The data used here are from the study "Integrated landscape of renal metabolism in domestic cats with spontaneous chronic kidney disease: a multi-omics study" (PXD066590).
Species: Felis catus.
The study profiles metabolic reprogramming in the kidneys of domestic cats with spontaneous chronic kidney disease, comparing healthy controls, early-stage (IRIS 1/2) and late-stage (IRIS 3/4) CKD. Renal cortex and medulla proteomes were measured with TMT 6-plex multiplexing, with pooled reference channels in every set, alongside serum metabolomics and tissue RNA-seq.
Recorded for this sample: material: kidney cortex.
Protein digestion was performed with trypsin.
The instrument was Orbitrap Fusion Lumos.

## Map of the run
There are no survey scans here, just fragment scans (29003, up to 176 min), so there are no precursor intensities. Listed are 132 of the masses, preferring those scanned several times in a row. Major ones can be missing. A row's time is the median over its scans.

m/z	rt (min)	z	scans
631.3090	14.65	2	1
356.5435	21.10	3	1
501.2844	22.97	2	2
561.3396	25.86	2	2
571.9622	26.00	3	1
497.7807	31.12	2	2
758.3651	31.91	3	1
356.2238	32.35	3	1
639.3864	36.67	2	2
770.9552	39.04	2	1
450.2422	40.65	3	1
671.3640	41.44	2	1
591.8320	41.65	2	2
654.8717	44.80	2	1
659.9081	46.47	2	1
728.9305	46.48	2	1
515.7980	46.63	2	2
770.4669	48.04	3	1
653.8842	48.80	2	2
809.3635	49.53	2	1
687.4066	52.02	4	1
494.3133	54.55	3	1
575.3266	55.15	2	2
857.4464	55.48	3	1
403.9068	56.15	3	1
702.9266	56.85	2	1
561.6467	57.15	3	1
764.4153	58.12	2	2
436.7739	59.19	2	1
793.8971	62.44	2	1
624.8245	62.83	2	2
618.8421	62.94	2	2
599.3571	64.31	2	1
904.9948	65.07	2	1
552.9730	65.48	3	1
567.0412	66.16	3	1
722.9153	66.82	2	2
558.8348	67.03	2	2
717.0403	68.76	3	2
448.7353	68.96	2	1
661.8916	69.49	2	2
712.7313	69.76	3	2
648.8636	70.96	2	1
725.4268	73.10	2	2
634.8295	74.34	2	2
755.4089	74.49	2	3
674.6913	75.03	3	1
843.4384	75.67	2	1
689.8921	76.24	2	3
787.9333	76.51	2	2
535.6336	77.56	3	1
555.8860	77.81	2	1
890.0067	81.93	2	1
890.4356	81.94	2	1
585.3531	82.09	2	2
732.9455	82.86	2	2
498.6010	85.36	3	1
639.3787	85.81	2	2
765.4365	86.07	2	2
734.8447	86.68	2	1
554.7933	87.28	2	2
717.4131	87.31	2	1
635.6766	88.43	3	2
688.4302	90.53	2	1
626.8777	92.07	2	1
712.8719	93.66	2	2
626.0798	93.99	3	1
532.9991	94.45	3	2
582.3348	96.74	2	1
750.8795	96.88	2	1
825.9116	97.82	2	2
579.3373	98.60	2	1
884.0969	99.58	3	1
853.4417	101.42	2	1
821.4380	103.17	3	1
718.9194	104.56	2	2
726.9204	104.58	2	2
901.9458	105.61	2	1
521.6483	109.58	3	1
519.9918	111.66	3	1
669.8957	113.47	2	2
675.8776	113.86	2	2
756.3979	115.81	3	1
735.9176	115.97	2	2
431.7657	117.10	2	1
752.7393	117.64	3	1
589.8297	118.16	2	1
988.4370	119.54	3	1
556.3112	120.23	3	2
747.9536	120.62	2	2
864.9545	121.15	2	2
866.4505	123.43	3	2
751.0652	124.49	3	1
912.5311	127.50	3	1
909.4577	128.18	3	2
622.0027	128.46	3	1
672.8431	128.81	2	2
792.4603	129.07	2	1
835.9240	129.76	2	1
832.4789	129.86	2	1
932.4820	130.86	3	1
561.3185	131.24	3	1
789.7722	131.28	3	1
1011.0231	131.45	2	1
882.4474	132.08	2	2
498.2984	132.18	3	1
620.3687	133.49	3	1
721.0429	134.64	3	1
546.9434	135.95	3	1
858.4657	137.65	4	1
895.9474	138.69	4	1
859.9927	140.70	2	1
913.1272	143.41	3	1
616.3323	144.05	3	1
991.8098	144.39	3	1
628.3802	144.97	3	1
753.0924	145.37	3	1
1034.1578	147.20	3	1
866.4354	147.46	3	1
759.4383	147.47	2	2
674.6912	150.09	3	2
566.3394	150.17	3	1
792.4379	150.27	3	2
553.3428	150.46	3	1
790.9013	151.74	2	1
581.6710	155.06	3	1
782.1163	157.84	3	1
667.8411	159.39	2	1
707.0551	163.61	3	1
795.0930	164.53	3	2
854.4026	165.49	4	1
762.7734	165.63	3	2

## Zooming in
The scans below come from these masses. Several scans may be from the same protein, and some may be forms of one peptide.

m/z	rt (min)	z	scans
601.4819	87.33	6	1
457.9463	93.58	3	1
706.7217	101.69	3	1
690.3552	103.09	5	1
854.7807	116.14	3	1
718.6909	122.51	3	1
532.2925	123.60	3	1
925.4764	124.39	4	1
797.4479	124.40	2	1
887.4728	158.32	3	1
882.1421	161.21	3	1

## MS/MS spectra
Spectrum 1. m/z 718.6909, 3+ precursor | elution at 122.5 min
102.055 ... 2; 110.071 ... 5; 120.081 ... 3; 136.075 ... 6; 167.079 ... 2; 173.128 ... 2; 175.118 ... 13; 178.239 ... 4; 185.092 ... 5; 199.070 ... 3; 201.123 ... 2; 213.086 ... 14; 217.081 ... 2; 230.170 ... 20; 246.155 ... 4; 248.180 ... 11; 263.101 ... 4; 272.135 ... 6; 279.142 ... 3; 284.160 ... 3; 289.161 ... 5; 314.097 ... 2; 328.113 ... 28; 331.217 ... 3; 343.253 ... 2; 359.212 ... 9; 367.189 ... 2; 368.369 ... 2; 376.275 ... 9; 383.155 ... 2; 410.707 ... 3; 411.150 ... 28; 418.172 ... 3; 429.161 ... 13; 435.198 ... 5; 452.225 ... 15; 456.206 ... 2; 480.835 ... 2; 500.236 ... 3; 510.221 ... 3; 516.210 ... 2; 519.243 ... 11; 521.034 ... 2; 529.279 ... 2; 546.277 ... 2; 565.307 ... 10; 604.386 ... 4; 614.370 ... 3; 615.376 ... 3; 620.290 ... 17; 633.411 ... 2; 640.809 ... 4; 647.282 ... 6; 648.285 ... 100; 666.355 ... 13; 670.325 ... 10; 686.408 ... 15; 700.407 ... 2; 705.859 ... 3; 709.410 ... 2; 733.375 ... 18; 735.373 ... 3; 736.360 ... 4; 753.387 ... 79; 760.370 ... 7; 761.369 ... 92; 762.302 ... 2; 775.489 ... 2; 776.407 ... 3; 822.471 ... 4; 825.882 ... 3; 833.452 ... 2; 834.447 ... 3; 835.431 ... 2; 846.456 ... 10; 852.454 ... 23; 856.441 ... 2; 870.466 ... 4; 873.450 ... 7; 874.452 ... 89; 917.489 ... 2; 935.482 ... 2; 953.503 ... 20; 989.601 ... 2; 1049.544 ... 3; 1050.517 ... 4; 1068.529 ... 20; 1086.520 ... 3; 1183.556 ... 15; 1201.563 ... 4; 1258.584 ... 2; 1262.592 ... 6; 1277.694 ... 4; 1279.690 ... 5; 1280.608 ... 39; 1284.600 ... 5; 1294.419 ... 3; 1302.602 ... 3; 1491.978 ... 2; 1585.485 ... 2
Peak labels: 648.29 b3 | 761.37 b4 | 874.45 b5 | 753.39 y6 | 1280.61 y11 | 328.11 internal-PDD | 852.45 y7 | 1068.53 y9 | 230.17 whole tag | 953.50 y8 | 733.38 a4 | 620.29 a3 | 452.23 y3 | 1183.56 y10 | 213.09 internal-PD | 429.16 internal-PDDT | 175.12 y1 | 666.36 y5 | 519.24 b2 | 565.31 y4 | 846.46 a5 | 359.21 b1 | 272.14 y2-NH3 | 1262.59 y11-H2O | 136.08 imm Y | 435.20 y3-NH3 | 1284.60 b9-H2O | 185.09 internal-PD-CO | 289.16 y2 | 1201.56 b8 | 736.36 y6-NH3 | 1050.52 y9-H2O | 640.81 y11 2+ | 735.37 y6-H2O | 199.07 internal-DT-H2O | 331.22 a1 | 834.45 y7-H2O | 1302.60 b9 | 102.06 imm E | 201.12 internal-TV | 856.44 b5-H2O | 835.43 y7-NH3 | 173.13 internal-TV-CO | 217.08 internal-DT
Candidates, best first: {"[TMT6plex]-EC[Carbamidomethyl]EILPDDTVSTLYNR": "99%"}
From: 10-formyltetrahydrofolate dehydrogenase (ALDH1L1, A0ABI7XFW3)

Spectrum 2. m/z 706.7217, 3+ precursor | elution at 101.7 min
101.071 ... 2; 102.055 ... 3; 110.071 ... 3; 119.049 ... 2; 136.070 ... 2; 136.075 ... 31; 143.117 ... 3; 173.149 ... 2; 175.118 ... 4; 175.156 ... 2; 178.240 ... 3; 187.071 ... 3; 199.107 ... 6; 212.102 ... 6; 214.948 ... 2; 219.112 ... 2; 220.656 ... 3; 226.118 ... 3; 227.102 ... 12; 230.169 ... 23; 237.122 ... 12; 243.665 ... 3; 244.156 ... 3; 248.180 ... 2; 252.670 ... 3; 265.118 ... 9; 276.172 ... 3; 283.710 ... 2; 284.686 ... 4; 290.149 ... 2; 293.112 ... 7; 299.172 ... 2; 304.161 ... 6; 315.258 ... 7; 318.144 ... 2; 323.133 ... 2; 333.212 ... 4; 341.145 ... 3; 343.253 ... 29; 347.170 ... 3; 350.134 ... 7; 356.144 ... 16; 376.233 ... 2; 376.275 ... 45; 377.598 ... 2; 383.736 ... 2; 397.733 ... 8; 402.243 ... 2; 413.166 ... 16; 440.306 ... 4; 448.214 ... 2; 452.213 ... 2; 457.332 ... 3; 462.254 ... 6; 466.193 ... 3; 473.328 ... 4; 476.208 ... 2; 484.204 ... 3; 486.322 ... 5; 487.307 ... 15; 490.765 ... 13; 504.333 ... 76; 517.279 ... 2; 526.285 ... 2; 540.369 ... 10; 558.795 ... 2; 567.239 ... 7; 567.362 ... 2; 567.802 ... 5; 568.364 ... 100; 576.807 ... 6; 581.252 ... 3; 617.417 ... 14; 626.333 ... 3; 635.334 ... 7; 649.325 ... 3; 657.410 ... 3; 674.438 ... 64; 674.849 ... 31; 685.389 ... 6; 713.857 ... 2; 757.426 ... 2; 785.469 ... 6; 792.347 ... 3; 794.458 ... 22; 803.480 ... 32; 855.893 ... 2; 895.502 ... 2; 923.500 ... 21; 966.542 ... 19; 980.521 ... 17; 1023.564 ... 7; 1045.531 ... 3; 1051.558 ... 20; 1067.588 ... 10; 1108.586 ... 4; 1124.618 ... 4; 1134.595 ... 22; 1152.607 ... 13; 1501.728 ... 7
Peak labels: 568.36 b3 | 504.33 y2 | 674.44 y4 | 376.28 y1 | 803.48 y5 | 136.08 imm Y | 343.25 b1 | 230.17 whole tag | 1134.60 b9-H2O | 794.46 b5 | 923.50 b6 | 1051.56 b8 | 966.54 y6 | 980.52 b7 | 356.14 internal-PEE | 413.17 internal-PEEG | 487.31 y2-NH3 | 617.42 y3 | 1152.61 b9 | 237.12 internal-TY-CO | 227.10 internal-PE | 1067.59 y7 | 540.37 a3 | 265.12 internal-TY | 315.26 a1 | 293.11 internal-YE | 350.13 internal-YEG | 1023.56 a8 | 1501.73 b12 | 199.11 internal-PE-CO | 785.47 y5-H2O | 486.32 y2-H2O | 440.31 b2 | 1124.62 a9 | 484.20 internal-QPEE | 187.07 internal-EG | 252.67 y2 2+ | 657.41 y4-NH3 | 102.06 imm E | 244.16 y2-NH3 2+ | 226.12 internal-PQ | 581.25 internal-PQPEE | 895.50 a6 | 452.21 internal-PQPE | 101.07 imm Q | 299.17 internal-GIQ | 402.24 y5 2+
Candidates, best first: {"[TMT6plex]-LPQPEEGATYEGIQK[TMT6plex]": "85%", "[TMT6plex]-IPQPEEGATYEGIQK[TMT6plex]": "15%"}
From: 10-formyltetrahydrofolate dehydrogenase (ALDH1L1, A0ABI7XFW3)

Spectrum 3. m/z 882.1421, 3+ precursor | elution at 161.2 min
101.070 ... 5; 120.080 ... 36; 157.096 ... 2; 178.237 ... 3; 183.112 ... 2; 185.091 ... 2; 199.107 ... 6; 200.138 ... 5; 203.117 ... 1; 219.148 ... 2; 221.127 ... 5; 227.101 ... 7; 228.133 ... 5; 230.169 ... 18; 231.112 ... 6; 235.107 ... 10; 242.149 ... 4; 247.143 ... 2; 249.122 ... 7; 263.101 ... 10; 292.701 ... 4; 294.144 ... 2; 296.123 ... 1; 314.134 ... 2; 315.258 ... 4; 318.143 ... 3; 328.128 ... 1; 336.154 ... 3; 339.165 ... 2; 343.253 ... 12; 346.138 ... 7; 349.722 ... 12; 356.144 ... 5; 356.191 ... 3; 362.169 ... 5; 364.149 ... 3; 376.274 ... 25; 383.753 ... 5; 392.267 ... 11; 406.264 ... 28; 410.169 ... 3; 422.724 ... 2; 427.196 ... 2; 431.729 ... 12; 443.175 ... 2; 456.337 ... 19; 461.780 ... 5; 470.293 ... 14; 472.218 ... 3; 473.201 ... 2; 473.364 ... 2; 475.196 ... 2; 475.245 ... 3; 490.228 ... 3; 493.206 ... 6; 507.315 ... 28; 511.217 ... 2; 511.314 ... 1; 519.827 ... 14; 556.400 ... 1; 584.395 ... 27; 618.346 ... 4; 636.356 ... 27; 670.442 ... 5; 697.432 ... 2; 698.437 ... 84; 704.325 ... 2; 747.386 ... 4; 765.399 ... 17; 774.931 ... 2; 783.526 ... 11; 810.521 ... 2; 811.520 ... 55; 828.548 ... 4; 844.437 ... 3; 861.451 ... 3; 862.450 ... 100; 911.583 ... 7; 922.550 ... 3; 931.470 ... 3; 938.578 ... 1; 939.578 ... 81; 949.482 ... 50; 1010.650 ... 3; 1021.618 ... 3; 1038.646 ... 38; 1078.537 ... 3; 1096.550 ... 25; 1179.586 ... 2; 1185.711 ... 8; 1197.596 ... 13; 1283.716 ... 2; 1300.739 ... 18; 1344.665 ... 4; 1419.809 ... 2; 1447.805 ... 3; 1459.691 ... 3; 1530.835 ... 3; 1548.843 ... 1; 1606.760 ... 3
Peak labels: 862.45 y5 | 698.44 b4 | 939.58 b6 | 811.52 b5 | 949.48 y6 | 1038.65 b7 | 120.08 imm F | 507.32 y2 | 584.40 b3 | 636.36 y3 | 376.27 y1 | 1096.55 y7 | 456.34 b2 | 230.17 whole tag | 1300.74 b9 | 765.40 y4 | 1197.60 y8 | 431.73 y5 2+ | 343.25 b1 | 783.53 a5 | 263.10 internal-FD | 235.11 internal-FS | 1185.71 b8 | 227.10 internal-PE | 346.14 internal-DFT-H2O | 249.12 internal-FT | 911.58 a6 | 231.11 internal-FT-H2O | 199.11 internal-PE-CO | 221.13 internal-FT-CO | 101.07 imm Q | 200.14 internal-NI-CO | 670.44 a4 | 362.17 internal-VFD | 228.13 internal-NI | 356.14 internal-PEE | 242.15 internal-LQ | 618.35 y3-H2O | 1344.67 y9 | 747.39 y4-H2O | 315.26 a1 | 931.47 y6-H2O | 922.55 b6-NH3 | 1010.65 a7 | 1459.69 y10 | 1447.81 b10 | 1078.54 y7-H2O | 356.19 internal-LQN | 1606.76 y11 | 475.25 y6 2+ | 318.14 internal-TFS-H2O | 410.17 internal-FDF | 1021.62 b7-NH3 | 1530.84 b11-H2O | 336.15 internal-TFS | 844.44 y5-H2O | 490.23 internal-QVFD | 364.15 internal-DFT | 314.13 internal-SPE | 1283.72 b9-NH3 | 185.09 internal-SP | 443.18 internal-SPEE | 511.22 internal-FDFT | 422.72 y5-H2O 2+ | 219.15 internal-VF-CO | 247.14 internal-VF | 157.10 internal-SP-CO | 1179.59 y8-H2O | 1419.81 a10 | 1548.84 b11 | 296.12 internal-SPE-H2O | 556.40 a3
Candidates, best first: {"[TMT6plex]-ILQNIQVFDFTFSPEEMK[TMT6plex]": "99%"}
From: Aldo-keto reductase family 1 member A1 (AKR1A1, A0ABI8A0B5)

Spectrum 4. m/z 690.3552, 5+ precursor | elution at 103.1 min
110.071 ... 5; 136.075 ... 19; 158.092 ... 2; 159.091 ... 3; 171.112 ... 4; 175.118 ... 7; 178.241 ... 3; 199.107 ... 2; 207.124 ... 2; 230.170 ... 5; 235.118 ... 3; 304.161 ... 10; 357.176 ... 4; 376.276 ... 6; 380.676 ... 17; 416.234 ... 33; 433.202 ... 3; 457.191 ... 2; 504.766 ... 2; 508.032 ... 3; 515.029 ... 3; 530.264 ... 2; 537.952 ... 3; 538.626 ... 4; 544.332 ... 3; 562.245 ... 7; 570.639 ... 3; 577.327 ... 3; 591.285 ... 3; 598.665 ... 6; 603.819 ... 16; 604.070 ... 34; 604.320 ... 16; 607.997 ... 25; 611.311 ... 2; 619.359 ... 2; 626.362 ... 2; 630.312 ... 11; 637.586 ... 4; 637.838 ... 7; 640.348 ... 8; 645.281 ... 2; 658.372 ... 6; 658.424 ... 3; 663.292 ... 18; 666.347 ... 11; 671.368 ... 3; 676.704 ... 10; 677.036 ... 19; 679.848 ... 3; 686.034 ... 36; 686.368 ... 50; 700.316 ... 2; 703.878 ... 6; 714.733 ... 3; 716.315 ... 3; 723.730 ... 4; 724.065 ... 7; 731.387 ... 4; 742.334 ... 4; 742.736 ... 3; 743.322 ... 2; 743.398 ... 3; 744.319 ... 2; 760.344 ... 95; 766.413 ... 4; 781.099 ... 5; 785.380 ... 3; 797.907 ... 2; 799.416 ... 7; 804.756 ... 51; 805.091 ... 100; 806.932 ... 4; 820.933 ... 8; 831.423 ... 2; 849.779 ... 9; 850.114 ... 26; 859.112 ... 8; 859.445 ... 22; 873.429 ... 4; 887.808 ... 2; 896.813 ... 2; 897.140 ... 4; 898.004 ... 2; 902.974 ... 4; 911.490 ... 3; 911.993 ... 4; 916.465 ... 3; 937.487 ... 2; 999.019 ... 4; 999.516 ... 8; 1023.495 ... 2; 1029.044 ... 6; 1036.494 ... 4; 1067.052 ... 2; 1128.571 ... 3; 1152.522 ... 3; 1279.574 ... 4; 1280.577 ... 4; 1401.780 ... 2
Peak labels: 805.09 b20 3+ 13C | 760.34 y6 | 804.76 b20 3+ | 686.37 b16 3+ 13C | 686.03 b16 3+ | 416.23 b2 | 608.00 b14 3+ | 859.45 b21 3+ 13C | 136.08 imm Y | 663.29 y5 | 380.68 y6 2+ | 630.31 b9 2+ | 304.16 y2 | 859.11 b21 3+ | 640.35 b15 3+ | 175.12 y1 | 724.07 b17 3+ 13C | 562.25 y4 | 230.17 whole tag | 110.07 imm H | 873.43 y7 | 1036.49 y8 | 911.99 b14 2+ 13C | 766.41 b19 3+ | 897.14 b22 3+ 13C | 357.18 internal-IGAD | 1280.58 y11 13C | 902.97 b14-NH3 2+ | 723.73 b17 3+ | 742.33 y6-H2O | 1279.57 y11 | 171.11 internal-IG | 537.95 b12 3+ | 433.20 y3 | 742.74 b18 3+ | 591.29 internal-PHIGAD | 911.49 b14 2+ | 679.85 b10 2+ | 235.12 internal-PH | 158.09 y1-NH3 | 743.32 y6-NH3 | 831.42 b5-NH3 | 797.91 b12-NH3 2+ | 896.81 b22 3+ | 457.19 internal-PTEE | 207.12 internal-PH-CO | 645.28 y5-H2O | 199.11 internal-PT
Candidates, best first: {"[TMT6plex]-ADFREPNAEVPRPIPHIGADYIPTEEER": "99%"}
From: OCIA domain-containing protein 1 (OCIAD1, A0ABI7W5U7)

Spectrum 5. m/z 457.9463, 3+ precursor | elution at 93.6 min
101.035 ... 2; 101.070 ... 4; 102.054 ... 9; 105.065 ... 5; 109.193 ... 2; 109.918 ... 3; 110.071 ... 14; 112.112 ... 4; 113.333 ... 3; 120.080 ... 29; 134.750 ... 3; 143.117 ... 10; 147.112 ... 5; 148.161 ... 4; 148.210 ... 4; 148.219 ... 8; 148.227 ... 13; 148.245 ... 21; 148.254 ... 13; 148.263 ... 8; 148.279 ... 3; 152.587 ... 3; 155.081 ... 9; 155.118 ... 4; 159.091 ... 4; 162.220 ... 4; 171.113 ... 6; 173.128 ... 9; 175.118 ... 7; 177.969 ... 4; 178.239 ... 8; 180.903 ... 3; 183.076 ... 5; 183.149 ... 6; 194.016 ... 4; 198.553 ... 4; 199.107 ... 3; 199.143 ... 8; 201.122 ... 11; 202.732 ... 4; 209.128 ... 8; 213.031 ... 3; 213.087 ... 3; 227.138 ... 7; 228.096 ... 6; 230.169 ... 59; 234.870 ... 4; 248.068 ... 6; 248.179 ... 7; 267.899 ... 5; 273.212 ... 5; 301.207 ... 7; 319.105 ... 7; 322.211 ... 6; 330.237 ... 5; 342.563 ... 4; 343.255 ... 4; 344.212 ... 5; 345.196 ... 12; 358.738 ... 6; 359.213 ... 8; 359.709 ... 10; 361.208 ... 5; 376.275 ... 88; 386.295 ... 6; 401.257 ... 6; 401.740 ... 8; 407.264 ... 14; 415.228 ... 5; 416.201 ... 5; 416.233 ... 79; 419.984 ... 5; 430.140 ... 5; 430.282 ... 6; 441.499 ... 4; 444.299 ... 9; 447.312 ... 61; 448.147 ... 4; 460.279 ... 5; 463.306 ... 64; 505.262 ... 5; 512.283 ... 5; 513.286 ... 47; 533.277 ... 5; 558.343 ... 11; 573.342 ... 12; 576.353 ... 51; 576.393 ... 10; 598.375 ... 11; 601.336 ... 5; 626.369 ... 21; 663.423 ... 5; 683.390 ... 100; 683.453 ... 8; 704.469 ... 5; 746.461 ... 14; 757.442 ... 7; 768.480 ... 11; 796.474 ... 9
Peak labels: 683.39 b5 | 376.28 y1 | 416.23 b2 | 447.31 y2 | 230.17 whole tag | 576.35 y3 | 513.29 b3 | 626.37 b4 | 746.46 y5 | 558.34 y3-H2O | 598.38 a4 | 768.48 a6 | 143.12 internal-LG-CO | 102.05 imm E | 796.47 b6 | 301.21 b1 | 171.11 internal-LG | 273.21 a1 | 213.09 internal-DP
Candidates, best first: {"[TMT6plex]-ADPLGLEAK[TMT6plex]": "99%"}
From: 10-formyltetrahydrofolate dehydrogenase (ALDH1L1, A0ABI7XFW3)

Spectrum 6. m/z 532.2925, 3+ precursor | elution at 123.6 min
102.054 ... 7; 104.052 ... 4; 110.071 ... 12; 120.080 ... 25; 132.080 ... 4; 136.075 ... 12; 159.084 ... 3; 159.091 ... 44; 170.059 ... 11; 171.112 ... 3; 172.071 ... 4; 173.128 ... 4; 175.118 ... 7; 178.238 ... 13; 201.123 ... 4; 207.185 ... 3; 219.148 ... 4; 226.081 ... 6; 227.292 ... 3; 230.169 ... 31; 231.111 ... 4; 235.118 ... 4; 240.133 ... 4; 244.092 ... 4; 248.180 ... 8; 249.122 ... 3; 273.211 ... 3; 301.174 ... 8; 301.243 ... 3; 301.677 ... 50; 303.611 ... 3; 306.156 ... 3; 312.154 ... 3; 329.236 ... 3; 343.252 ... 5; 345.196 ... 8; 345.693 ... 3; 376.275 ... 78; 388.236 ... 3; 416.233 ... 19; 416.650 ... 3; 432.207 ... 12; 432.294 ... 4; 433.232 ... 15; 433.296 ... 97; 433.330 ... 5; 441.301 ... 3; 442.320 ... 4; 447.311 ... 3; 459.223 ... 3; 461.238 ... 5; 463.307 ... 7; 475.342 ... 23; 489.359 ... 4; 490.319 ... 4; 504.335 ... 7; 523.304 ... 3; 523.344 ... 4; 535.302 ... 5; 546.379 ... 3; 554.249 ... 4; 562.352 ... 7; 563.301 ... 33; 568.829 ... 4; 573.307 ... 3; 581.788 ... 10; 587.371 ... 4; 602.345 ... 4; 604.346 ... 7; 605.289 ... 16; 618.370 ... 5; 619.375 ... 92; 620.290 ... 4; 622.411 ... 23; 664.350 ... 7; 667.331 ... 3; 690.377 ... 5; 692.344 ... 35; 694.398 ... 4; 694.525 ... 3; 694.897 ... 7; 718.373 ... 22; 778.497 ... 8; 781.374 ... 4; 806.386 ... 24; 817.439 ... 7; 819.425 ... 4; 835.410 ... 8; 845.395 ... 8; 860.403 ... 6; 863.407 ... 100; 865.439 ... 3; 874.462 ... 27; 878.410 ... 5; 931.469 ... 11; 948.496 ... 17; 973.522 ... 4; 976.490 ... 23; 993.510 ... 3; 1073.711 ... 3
Peak labels: 863.41 b6 | 433.30 y2 | 619.38 y3 | 376.28 y1 | 301.68 y3-NH3 2+ | 159.09 imm W | 692.34 b4 | 563.30 b3 | 230.17 whole tag | 120.08 imm F | 806.39 b5 | 976.49 b7 | 416.23 b2 | 948.50 a7 | 345.20 b1 | 845.40 b6-H2O | 835.41 a6 | 664.35 a4 | 102.05 imm E | 226.08 internal-EN-H2O | 535.30 a3 | 244.09 internal-EN | 172.07 internal-NG | 602.35 y3-NH3 | 388.24 a2 | 171.11 internal-GL
Candidates, best first: {"[TMT6plex]-DAFENGLWGK[TMT6plex]": "99%"}
From: 10-formyltetrahydrofolate dehydrogenase (ALDH1L1, A0ABI7XFW3)

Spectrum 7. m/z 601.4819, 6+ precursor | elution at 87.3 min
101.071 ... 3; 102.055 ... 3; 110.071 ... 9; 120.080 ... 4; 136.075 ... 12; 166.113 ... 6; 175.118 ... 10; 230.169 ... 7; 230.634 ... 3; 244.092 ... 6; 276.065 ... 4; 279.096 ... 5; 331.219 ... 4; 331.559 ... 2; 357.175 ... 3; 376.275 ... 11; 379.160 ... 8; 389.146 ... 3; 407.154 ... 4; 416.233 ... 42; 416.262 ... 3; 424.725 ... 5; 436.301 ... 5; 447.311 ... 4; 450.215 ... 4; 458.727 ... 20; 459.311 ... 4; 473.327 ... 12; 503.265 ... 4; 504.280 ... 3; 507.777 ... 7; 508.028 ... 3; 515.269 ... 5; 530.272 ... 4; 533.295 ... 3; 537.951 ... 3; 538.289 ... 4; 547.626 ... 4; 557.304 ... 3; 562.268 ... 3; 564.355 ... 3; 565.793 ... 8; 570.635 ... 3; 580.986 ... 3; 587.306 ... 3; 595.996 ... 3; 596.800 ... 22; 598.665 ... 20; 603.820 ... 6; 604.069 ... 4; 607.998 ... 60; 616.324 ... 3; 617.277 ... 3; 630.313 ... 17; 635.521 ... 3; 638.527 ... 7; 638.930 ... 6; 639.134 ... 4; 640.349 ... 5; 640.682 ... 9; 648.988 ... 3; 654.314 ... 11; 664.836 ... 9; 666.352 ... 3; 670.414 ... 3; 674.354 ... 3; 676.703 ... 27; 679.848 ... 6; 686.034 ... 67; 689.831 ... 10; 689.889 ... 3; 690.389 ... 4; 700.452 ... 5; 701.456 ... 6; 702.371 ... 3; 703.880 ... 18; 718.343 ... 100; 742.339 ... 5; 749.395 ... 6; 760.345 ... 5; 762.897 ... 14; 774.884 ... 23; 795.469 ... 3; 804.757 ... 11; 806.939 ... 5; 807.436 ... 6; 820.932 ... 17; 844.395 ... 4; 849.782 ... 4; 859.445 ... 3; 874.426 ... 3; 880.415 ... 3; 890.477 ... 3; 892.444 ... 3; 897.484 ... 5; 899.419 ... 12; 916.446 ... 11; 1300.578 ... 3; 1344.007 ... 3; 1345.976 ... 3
Against scan 4, this peptide measures about 156.11 Da heavier. The peaks in common include scan 4's b9 2+, b10 2+, b12 3+, b14 3+, b15 3+, b16 3+, b20 3+ and y1. Shifted by that mass, divided by the ion's charge: scan 4's y4 to 718.34 (y5 here), y6 to 916.45 (y7 here), y6 2+ to 458.73 (y7 2+ here).
Peak labels: 718.34 y5 | 686.03 b16 3+ | 608.00 b14 3+ | 416.23 b2 | 774.88 y13 2+ | 596.80 y9 2+ | 458.73 y7 2+ | 630.31 b9 2+ | 136.08 imm Y | 899.42 y7-NH3 | 916.45 y7 | 804.76 b20 3+ | 654.31 y10 2+ | 175.12 y1 | 689.83 y11 2+ | 110.07 imm H | 640.68 b15 3+ 13C | 565.79 b8 2+ | 230.17 whole tag | 244.09 internal-GAD | 679.85 b10 2+ | 749.40 y19 3+ | 166.11 y2 2+ | 742.34 internal-PTEEER | 515.27 y8 2+ | 424.73 b5 2+ | 640.35 b15 3+ | 279.10 internal-DY | 530.27 b7 2+ | 407.15 internal-GADY | 120.08 imm F | 538.29 b12 3+ 13C | 450.22 y7-NH3 2+ | 331.22 y2 | 537.95 b12 3+ | 230.63 y3 2+ | 702.37 b4-NH3 | 102.06 imm E | 357.18 internal-IGAD
Candidates, best first: {"[TMT6plex]-ADFREPNAEVPRPIPHIGADYIPTEEERR": "99%"}
From: OCIA domain-containing protein 1 (OCIAD1, A0ABI7W5U7)

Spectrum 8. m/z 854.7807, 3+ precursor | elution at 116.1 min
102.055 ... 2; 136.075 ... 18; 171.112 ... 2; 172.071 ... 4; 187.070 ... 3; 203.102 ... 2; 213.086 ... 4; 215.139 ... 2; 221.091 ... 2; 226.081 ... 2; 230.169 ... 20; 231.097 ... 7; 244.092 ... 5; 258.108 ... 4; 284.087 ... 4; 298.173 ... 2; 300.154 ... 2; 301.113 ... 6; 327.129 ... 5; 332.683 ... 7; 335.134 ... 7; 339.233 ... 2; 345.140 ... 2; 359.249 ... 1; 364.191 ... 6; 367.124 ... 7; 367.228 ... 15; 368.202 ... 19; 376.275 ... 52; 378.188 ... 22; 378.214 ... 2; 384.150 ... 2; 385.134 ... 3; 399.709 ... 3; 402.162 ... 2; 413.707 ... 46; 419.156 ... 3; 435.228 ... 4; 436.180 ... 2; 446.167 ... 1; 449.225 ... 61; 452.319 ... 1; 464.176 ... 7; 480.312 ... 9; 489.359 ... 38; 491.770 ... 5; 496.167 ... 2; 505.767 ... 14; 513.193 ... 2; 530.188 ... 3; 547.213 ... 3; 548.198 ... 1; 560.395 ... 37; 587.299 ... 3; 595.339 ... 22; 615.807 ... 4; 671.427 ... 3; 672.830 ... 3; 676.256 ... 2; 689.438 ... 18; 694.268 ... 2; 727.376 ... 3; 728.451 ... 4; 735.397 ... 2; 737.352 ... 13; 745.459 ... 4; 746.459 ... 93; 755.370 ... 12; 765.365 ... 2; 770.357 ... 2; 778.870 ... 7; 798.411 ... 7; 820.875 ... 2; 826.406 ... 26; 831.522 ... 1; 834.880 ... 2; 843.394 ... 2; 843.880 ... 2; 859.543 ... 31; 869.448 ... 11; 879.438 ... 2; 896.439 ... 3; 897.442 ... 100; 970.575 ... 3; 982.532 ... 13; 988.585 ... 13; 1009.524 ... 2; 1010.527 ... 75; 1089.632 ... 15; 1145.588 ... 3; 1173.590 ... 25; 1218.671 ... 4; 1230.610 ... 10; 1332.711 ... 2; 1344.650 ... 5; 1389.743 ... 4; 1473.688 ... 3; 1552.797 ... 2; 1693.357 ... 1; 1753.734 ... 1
Peak labels: 897.44 b6 | 746.46 y5 | 1010.53 b7 | 449.23 b6 2+ | 376.28 y1 | 413.71 b5 2+ | 489.36 y2 | 560.40 y3 | 859.54 y6 | 826.41 b5 | 1173.59 b8 | 595.34 b3 | 378.19 b4 2+ | 230.17 whole tag | 689.44 y4 | 136.08 imm Y | 367.23 b1 | 1089.63 y8 | 505.77 b7 2+ | 737.35 b11 2+ | 982.53 a7 | 988.59 y7 | 755.37 b4 | 869.45 a6 | 1230.61 b9 | 480.31 b2 | 464.18 internal-YGNE | 798.41 a5 | 335.13 internal-YGN | 231.10 internal-ET | 778.87 b12-H2O 2+ | 301.11 internal-GNE | 244.09 internal-NE | 1344.65 b10 | 327.13 internal-NET-H2O | 1389.74 y11 | 213.09 internal-ET-H2O | 172.07 internal-GN | 728.45 y5-H2O | 615.81 b9 2+ | 1218.67 y9 | 258.11 internal-GEA | 970.58 y7-H2O | 1145.59 a8 | 671.43 y4-H2O | 672.83 b10 2+ | 587.30 b8 2+ | 187.07 internal-GE | 1473.69 b11 | 727.38 a4 | 843.39 b13-H2O 2+ | 298.17 b3 2+ | 171.11 internal-IG | 300.15 internal-EIG | 843.88 b13-NH3 2+ | 102.06 imm E | 1552.80 y12 | 221.09 internal-YG | 226.08 internal-NE-H2O | 1332.71 y10 | 339.23 a1 | 402.16 internal-GNET | 345.14 internal-NET | 203.10 internal-ET-CO | 879.44 b6-H2O | 359.25 y1-NH3 | 452.32 a2
Candidates, best first: {"[TMT6plex]-HIDC[Carbamidomethyl]AAIYGNETEIGEALK[TMT6plex]": "99%"}
From: Aldo-keto reductase family 1 member A1 (AKR1A1, A0ABI8A0B5)

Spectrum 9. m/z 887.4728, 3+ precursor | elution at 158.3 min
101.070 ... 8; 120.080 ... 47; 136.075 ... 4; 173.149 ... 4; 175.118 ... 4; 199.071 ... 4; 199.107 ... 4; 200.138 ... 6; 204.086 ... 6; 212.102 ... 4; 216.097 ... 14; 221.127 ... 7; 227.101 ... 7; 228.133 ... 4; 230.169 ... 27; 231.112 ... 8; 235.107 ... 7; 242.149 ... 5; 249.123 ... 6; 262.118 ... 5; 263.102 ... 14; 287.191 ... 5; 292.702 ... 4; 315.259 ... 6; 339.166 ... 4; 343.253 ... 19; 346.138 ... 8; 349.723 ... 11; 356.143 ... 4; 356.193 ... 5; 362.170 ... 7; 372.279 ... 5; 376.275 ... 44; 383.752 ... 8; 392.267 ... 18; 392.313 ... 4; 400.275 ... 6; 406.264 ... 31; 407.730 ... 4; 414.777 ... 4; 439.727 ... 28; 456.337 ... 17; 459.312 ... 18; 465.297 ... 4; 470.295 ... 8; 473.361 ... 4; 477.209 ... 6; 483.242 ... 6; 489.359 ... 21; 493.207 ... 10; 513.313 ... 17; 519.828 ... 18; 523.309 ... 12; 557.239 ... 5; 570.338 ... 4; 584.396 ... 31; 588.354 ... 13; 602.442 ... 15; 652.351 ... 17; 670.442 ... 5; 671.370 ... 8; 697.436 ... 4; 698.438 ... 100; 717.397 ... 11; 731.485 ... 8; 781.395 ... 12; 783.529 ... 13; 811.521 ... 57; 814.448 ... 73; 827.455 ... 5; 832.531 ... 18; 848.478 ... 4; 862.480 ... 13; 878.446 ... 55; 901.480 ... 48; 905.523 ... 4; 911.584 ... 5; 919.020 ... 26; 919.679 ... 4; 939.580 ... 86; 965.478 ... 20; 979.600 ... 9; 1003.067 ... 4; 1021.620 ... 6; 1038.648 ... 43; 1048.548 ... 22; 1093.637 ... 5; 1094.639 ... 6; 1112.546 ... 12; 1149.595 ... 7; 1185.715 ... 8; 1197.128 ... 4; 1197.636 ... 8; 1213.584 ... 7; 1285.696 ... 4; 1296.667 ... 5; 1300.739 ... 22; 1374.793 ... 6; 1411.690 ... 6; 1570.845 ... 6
Compared with scan 3, the neutral mass is about 15.99 Da heavier. The peaks in common include that scan's b3, b4, b5, b6, b7, b8, b9 and y1. Shifted by that mass, divided by the ion's charge: scan 3's y2 to 523.31, y3 to 652.35, y4 to 781.40, y5 to 878.45, y5 2+ to 439.73.
Peak labels: 698.44 b4 | 939.58 b6 | 814.45 y5-CH4SO | 811.52 b5 | 878.45 y5 | 901.48 y6-CH4SO | 120.08 imm F | 376.28 y1 | 1038.65 b7 | 584.40 b3 | 439.73 y5 2+ | 230.17 whole tag | 1048.55 y7-CH4SO | 1300.74 b9 | 965.48 y6 | 343.25 b1 | 459.31 y2-CH4SO | 652.35 y3 | 456.34 b2 | 263.10 internal-FD | 588.35 y3-CH4SO | 783.53 a5 | 1112.55 y7 | 523.31 y2 | 781.40 y4 | 717.40 y4-CH4SO | 1185.72 b8 | 231.11 internal-FT-H2O | 101.07 imm Q | 235.11 internal-FS | 1213.58 y8 | 362.17 internal-VFD | 227.10 internal-PE | 1149.60 y8-CH4SO | 221.13 internal-FT-CO | 249.12 internal-FT | 200.14 internal-NI-CO | 483.24 y6 2+ | 1411.69 y10-CH4SO | 315.26 a1 | 1021.62 b7-NH3 | 911.58 a6 | 356.19 internal-LQN | 242.15 internal-LQ | 670.44 a4 | 1296.67 y9-CH4SO | 228.13 internal-NI | 199.11 internal-PE-CO | 407.73 y5-CH4SO 2+ | 356.14 internal-PEE
Candidates, best first: {"[TMT6plex]-ILQNIQVFDFTFSPEEM[Oxidation]K[TMT6plex]": "99%"}
From: Aldo-keto reductase family 1 member A1 (AKR1A1, A0ABI8A0B5)

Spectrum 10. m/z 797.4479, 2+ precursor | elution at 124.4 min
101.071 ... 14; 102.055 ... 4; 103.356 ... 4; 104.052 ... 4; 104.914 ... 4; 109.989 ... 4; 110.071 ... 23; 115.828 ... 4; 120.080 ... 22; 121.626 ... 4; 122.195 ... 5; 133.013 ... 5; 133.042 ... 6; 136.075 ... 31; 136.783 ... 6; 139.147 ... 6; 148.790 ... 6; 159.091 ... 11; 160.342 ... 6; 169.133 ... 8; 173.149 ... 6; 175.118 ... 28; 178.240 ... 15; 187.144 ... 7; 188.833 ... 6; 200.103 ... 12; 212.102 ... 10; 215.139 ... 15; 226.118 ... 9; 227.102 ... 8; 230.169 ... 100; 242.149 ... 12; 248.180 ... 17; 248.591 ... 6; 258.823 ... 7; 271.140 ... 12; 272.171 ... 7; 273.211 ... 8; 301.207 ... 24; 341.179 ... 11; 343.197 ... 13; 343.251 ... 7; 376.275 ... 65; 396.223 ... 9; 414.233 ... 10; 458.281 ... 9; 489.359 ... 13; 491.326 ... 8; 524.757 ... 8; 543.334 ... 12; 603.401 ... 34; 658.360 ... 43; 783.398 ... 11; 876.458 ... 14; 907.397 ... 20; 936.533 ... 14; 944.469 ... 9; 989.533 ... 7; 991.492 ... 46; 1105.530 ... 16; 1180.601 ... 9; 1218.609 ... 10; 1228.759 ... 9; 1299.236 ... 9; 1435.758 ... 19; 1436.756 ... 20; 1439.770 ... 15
Peak labels: 230.17 whole tag | 376.28 y1 | 991.49 b7 | 658.36 b4 | 603.40 y3 | 301.21 b1 | 120.08 imm F | 1105.53 b8 | 876.46 b6 | 936.53 y6 | 489.36 y2 | 543.33 b3 | 1218.61 b9 | 1180.60 y8 | 273.21 a1 | 102.06 imm E
Candidates, best first: {"[TMT6plex]-ALEDFADNIK[TMT6plex]": "99%"}
From: Exocyst complex component 7 (EXOC7, A0ABI7XY91)

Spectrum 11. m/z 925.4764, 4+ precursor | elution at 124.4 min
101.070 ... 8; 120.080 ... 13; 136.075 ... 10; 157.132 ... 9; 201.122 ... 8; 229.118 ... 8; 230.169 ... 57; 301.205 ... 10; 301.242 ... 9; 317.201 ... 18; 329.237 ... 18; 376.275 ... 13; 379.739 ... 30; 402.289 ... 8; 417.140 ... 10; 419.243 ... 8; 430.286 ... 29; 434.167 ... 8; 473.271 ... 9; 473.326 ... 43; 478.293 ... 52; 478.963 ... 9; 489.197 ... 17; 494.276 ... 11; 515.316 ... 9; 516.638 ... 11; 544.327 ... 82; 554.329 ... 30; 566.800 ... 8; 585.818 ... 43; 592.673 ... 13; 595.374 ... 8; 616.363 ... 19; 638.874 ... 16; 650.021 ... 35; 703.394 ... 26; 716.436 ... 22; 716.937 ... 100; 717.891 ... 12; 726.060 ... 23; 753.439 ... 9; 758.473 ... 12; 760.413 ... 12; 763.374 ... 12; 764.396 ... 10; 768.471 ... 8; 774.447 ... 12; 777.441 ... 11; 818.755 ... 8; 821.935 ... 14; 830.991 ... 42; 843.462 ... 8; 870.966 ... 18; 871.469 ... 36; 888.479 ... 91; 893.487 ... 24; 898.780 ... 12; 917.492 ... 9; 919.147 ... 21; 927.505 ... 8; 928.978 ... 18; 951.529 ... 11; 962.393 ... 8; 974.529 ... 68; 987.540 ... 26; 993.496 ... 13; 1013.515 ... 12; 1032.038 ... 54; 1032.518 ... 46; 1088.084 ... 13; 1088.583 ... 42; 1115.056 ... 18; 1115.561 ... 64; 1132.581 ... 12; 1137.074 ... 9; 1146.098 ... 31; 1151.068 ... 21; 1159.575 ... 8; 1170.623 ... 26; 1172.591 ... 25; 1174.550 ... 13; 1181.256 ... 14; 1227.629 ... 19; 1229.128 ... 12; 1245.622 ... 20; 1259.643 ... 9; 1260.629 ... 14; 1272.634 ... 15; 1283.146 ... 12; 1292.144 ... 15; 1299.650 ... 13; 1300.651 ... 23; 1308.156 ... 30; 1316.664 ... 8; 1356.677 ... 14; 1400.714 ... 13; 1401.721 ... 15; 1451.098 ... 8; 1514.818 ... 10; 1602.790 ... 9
Peak labels: 716.94 y8 2+ | 888.48 b6 | 974.53 y13 2+ | 230.17 whole tag | 1032.04 y14 2+ | 478.29 y8 3+ | 473.33 y2 | 1088.58 y15 2+ | 830.99 y10 2+ | 650.02 y13 3+ | 1146.10 y16 2+ | 554.33 y10 3+ | 703.39 b4 | 987.54 b7 | 726.06 y15 3+ | 1245.62 b9 | 616.36 b3 | 1227.63 y17 2+ | 329.24 b1 | 1292.14 y18 2+ | 1356.68 y19 2+ | 376.28 y1 | 592.67 y11 3+ | 760.41 b5 | 774.45 y9 2+ | 1283.15 y18-H2O 2+ | 516.64 y9 3+ | 136.08 imm Y | 764.40 y16 3+ | 515.32 b2 | 301.24 a1 | 595.37 y6 2+ | 201.12 internal-VE-CO | 101.07 imm Q | 229.12 internal-VE | 818.76 y17 3+
Candidates, best first: {"[TMT6plex]-VWTSGQVEEYDLDGDDIN[Deamidated]SRVEMK[TMT6plex]PK[TMT6plex]": "98%"}
From: Aquaporin-1 (AQP1, A0ABI7XLC5)

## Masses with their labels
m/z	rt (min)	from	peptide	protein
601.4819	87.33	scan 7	[TMT6plex]-ADFREPNAEVPRPIPHIGADYIPTEEERR	OCIAD1
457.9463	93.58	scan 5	[TMT6plex]-ADPLGLEAK[TMT6plex]	ALDH1L1
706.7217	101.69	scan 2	[TMT6plex]-LPQPEEGATYEGIQK[TMT6plex]	ALDH1L1
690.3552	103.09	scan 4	[TMT6plex]-ADFREPNAEVPRPIPHIGADYIPTEEER	OCIAD1
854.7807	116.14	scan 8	[TMT6plex]-HIDC[Carbamidomethyl]AAIYGNETEIGEALK[TMT6plex]	AKR1A1
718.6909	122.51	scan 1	[TMT6plex]-EC[Carbamidomethyl]EILPDDTVSTLYNR	ALDH1L1
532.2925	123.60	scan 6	[TMT6plex]-DAFENGLWGK[TMT6plex]	ALDH1L1
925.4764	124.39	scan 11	[TMT6plex]-VWTSGQVEEYDLDGDDIN[Deamidated]SRVEMK[TMT6plex]PK[TMT6plex]	AQP1
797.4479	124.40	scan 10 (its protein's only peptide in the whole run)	[TMT6plex]-ALEDFADNIK[TMT6plex]	EXOC7 (rests on one peptide)
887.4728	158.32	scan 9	[TMT6plex]-ILQNIQVFDFTFSPEEM[Oxidation]K[TMT6plex]	AKR1A1
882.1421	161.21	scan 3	[TMT6plex]-ILQNIQVFDFTFSPEEMK[TMT6plex]	AKR1A1

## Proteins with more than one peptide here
- Scans 1, 2, 5 and 6: 4 peptides of 10-formyltetrahydrofolate dehydrogenase (ALDH1L1, A0ABI7XFW3). These scans cover residues 39-47, 151-166, 191-205 and 470-479 of its 902 residues.
- Scans 3, 8 and 9: 2 peptides of Aldo-keto reductase family 1 member A1 (AKR1A1, A0ABI8A0B5). These scans cover residues 43-61 and 270-287 of its 325 residues.
- Scans 4 and 7: 2 peptides of OCIA domain-containing protein 1 (OCIAD1, A0ABI7W5U7). These scans cover residues 61-89 of its 303 residues.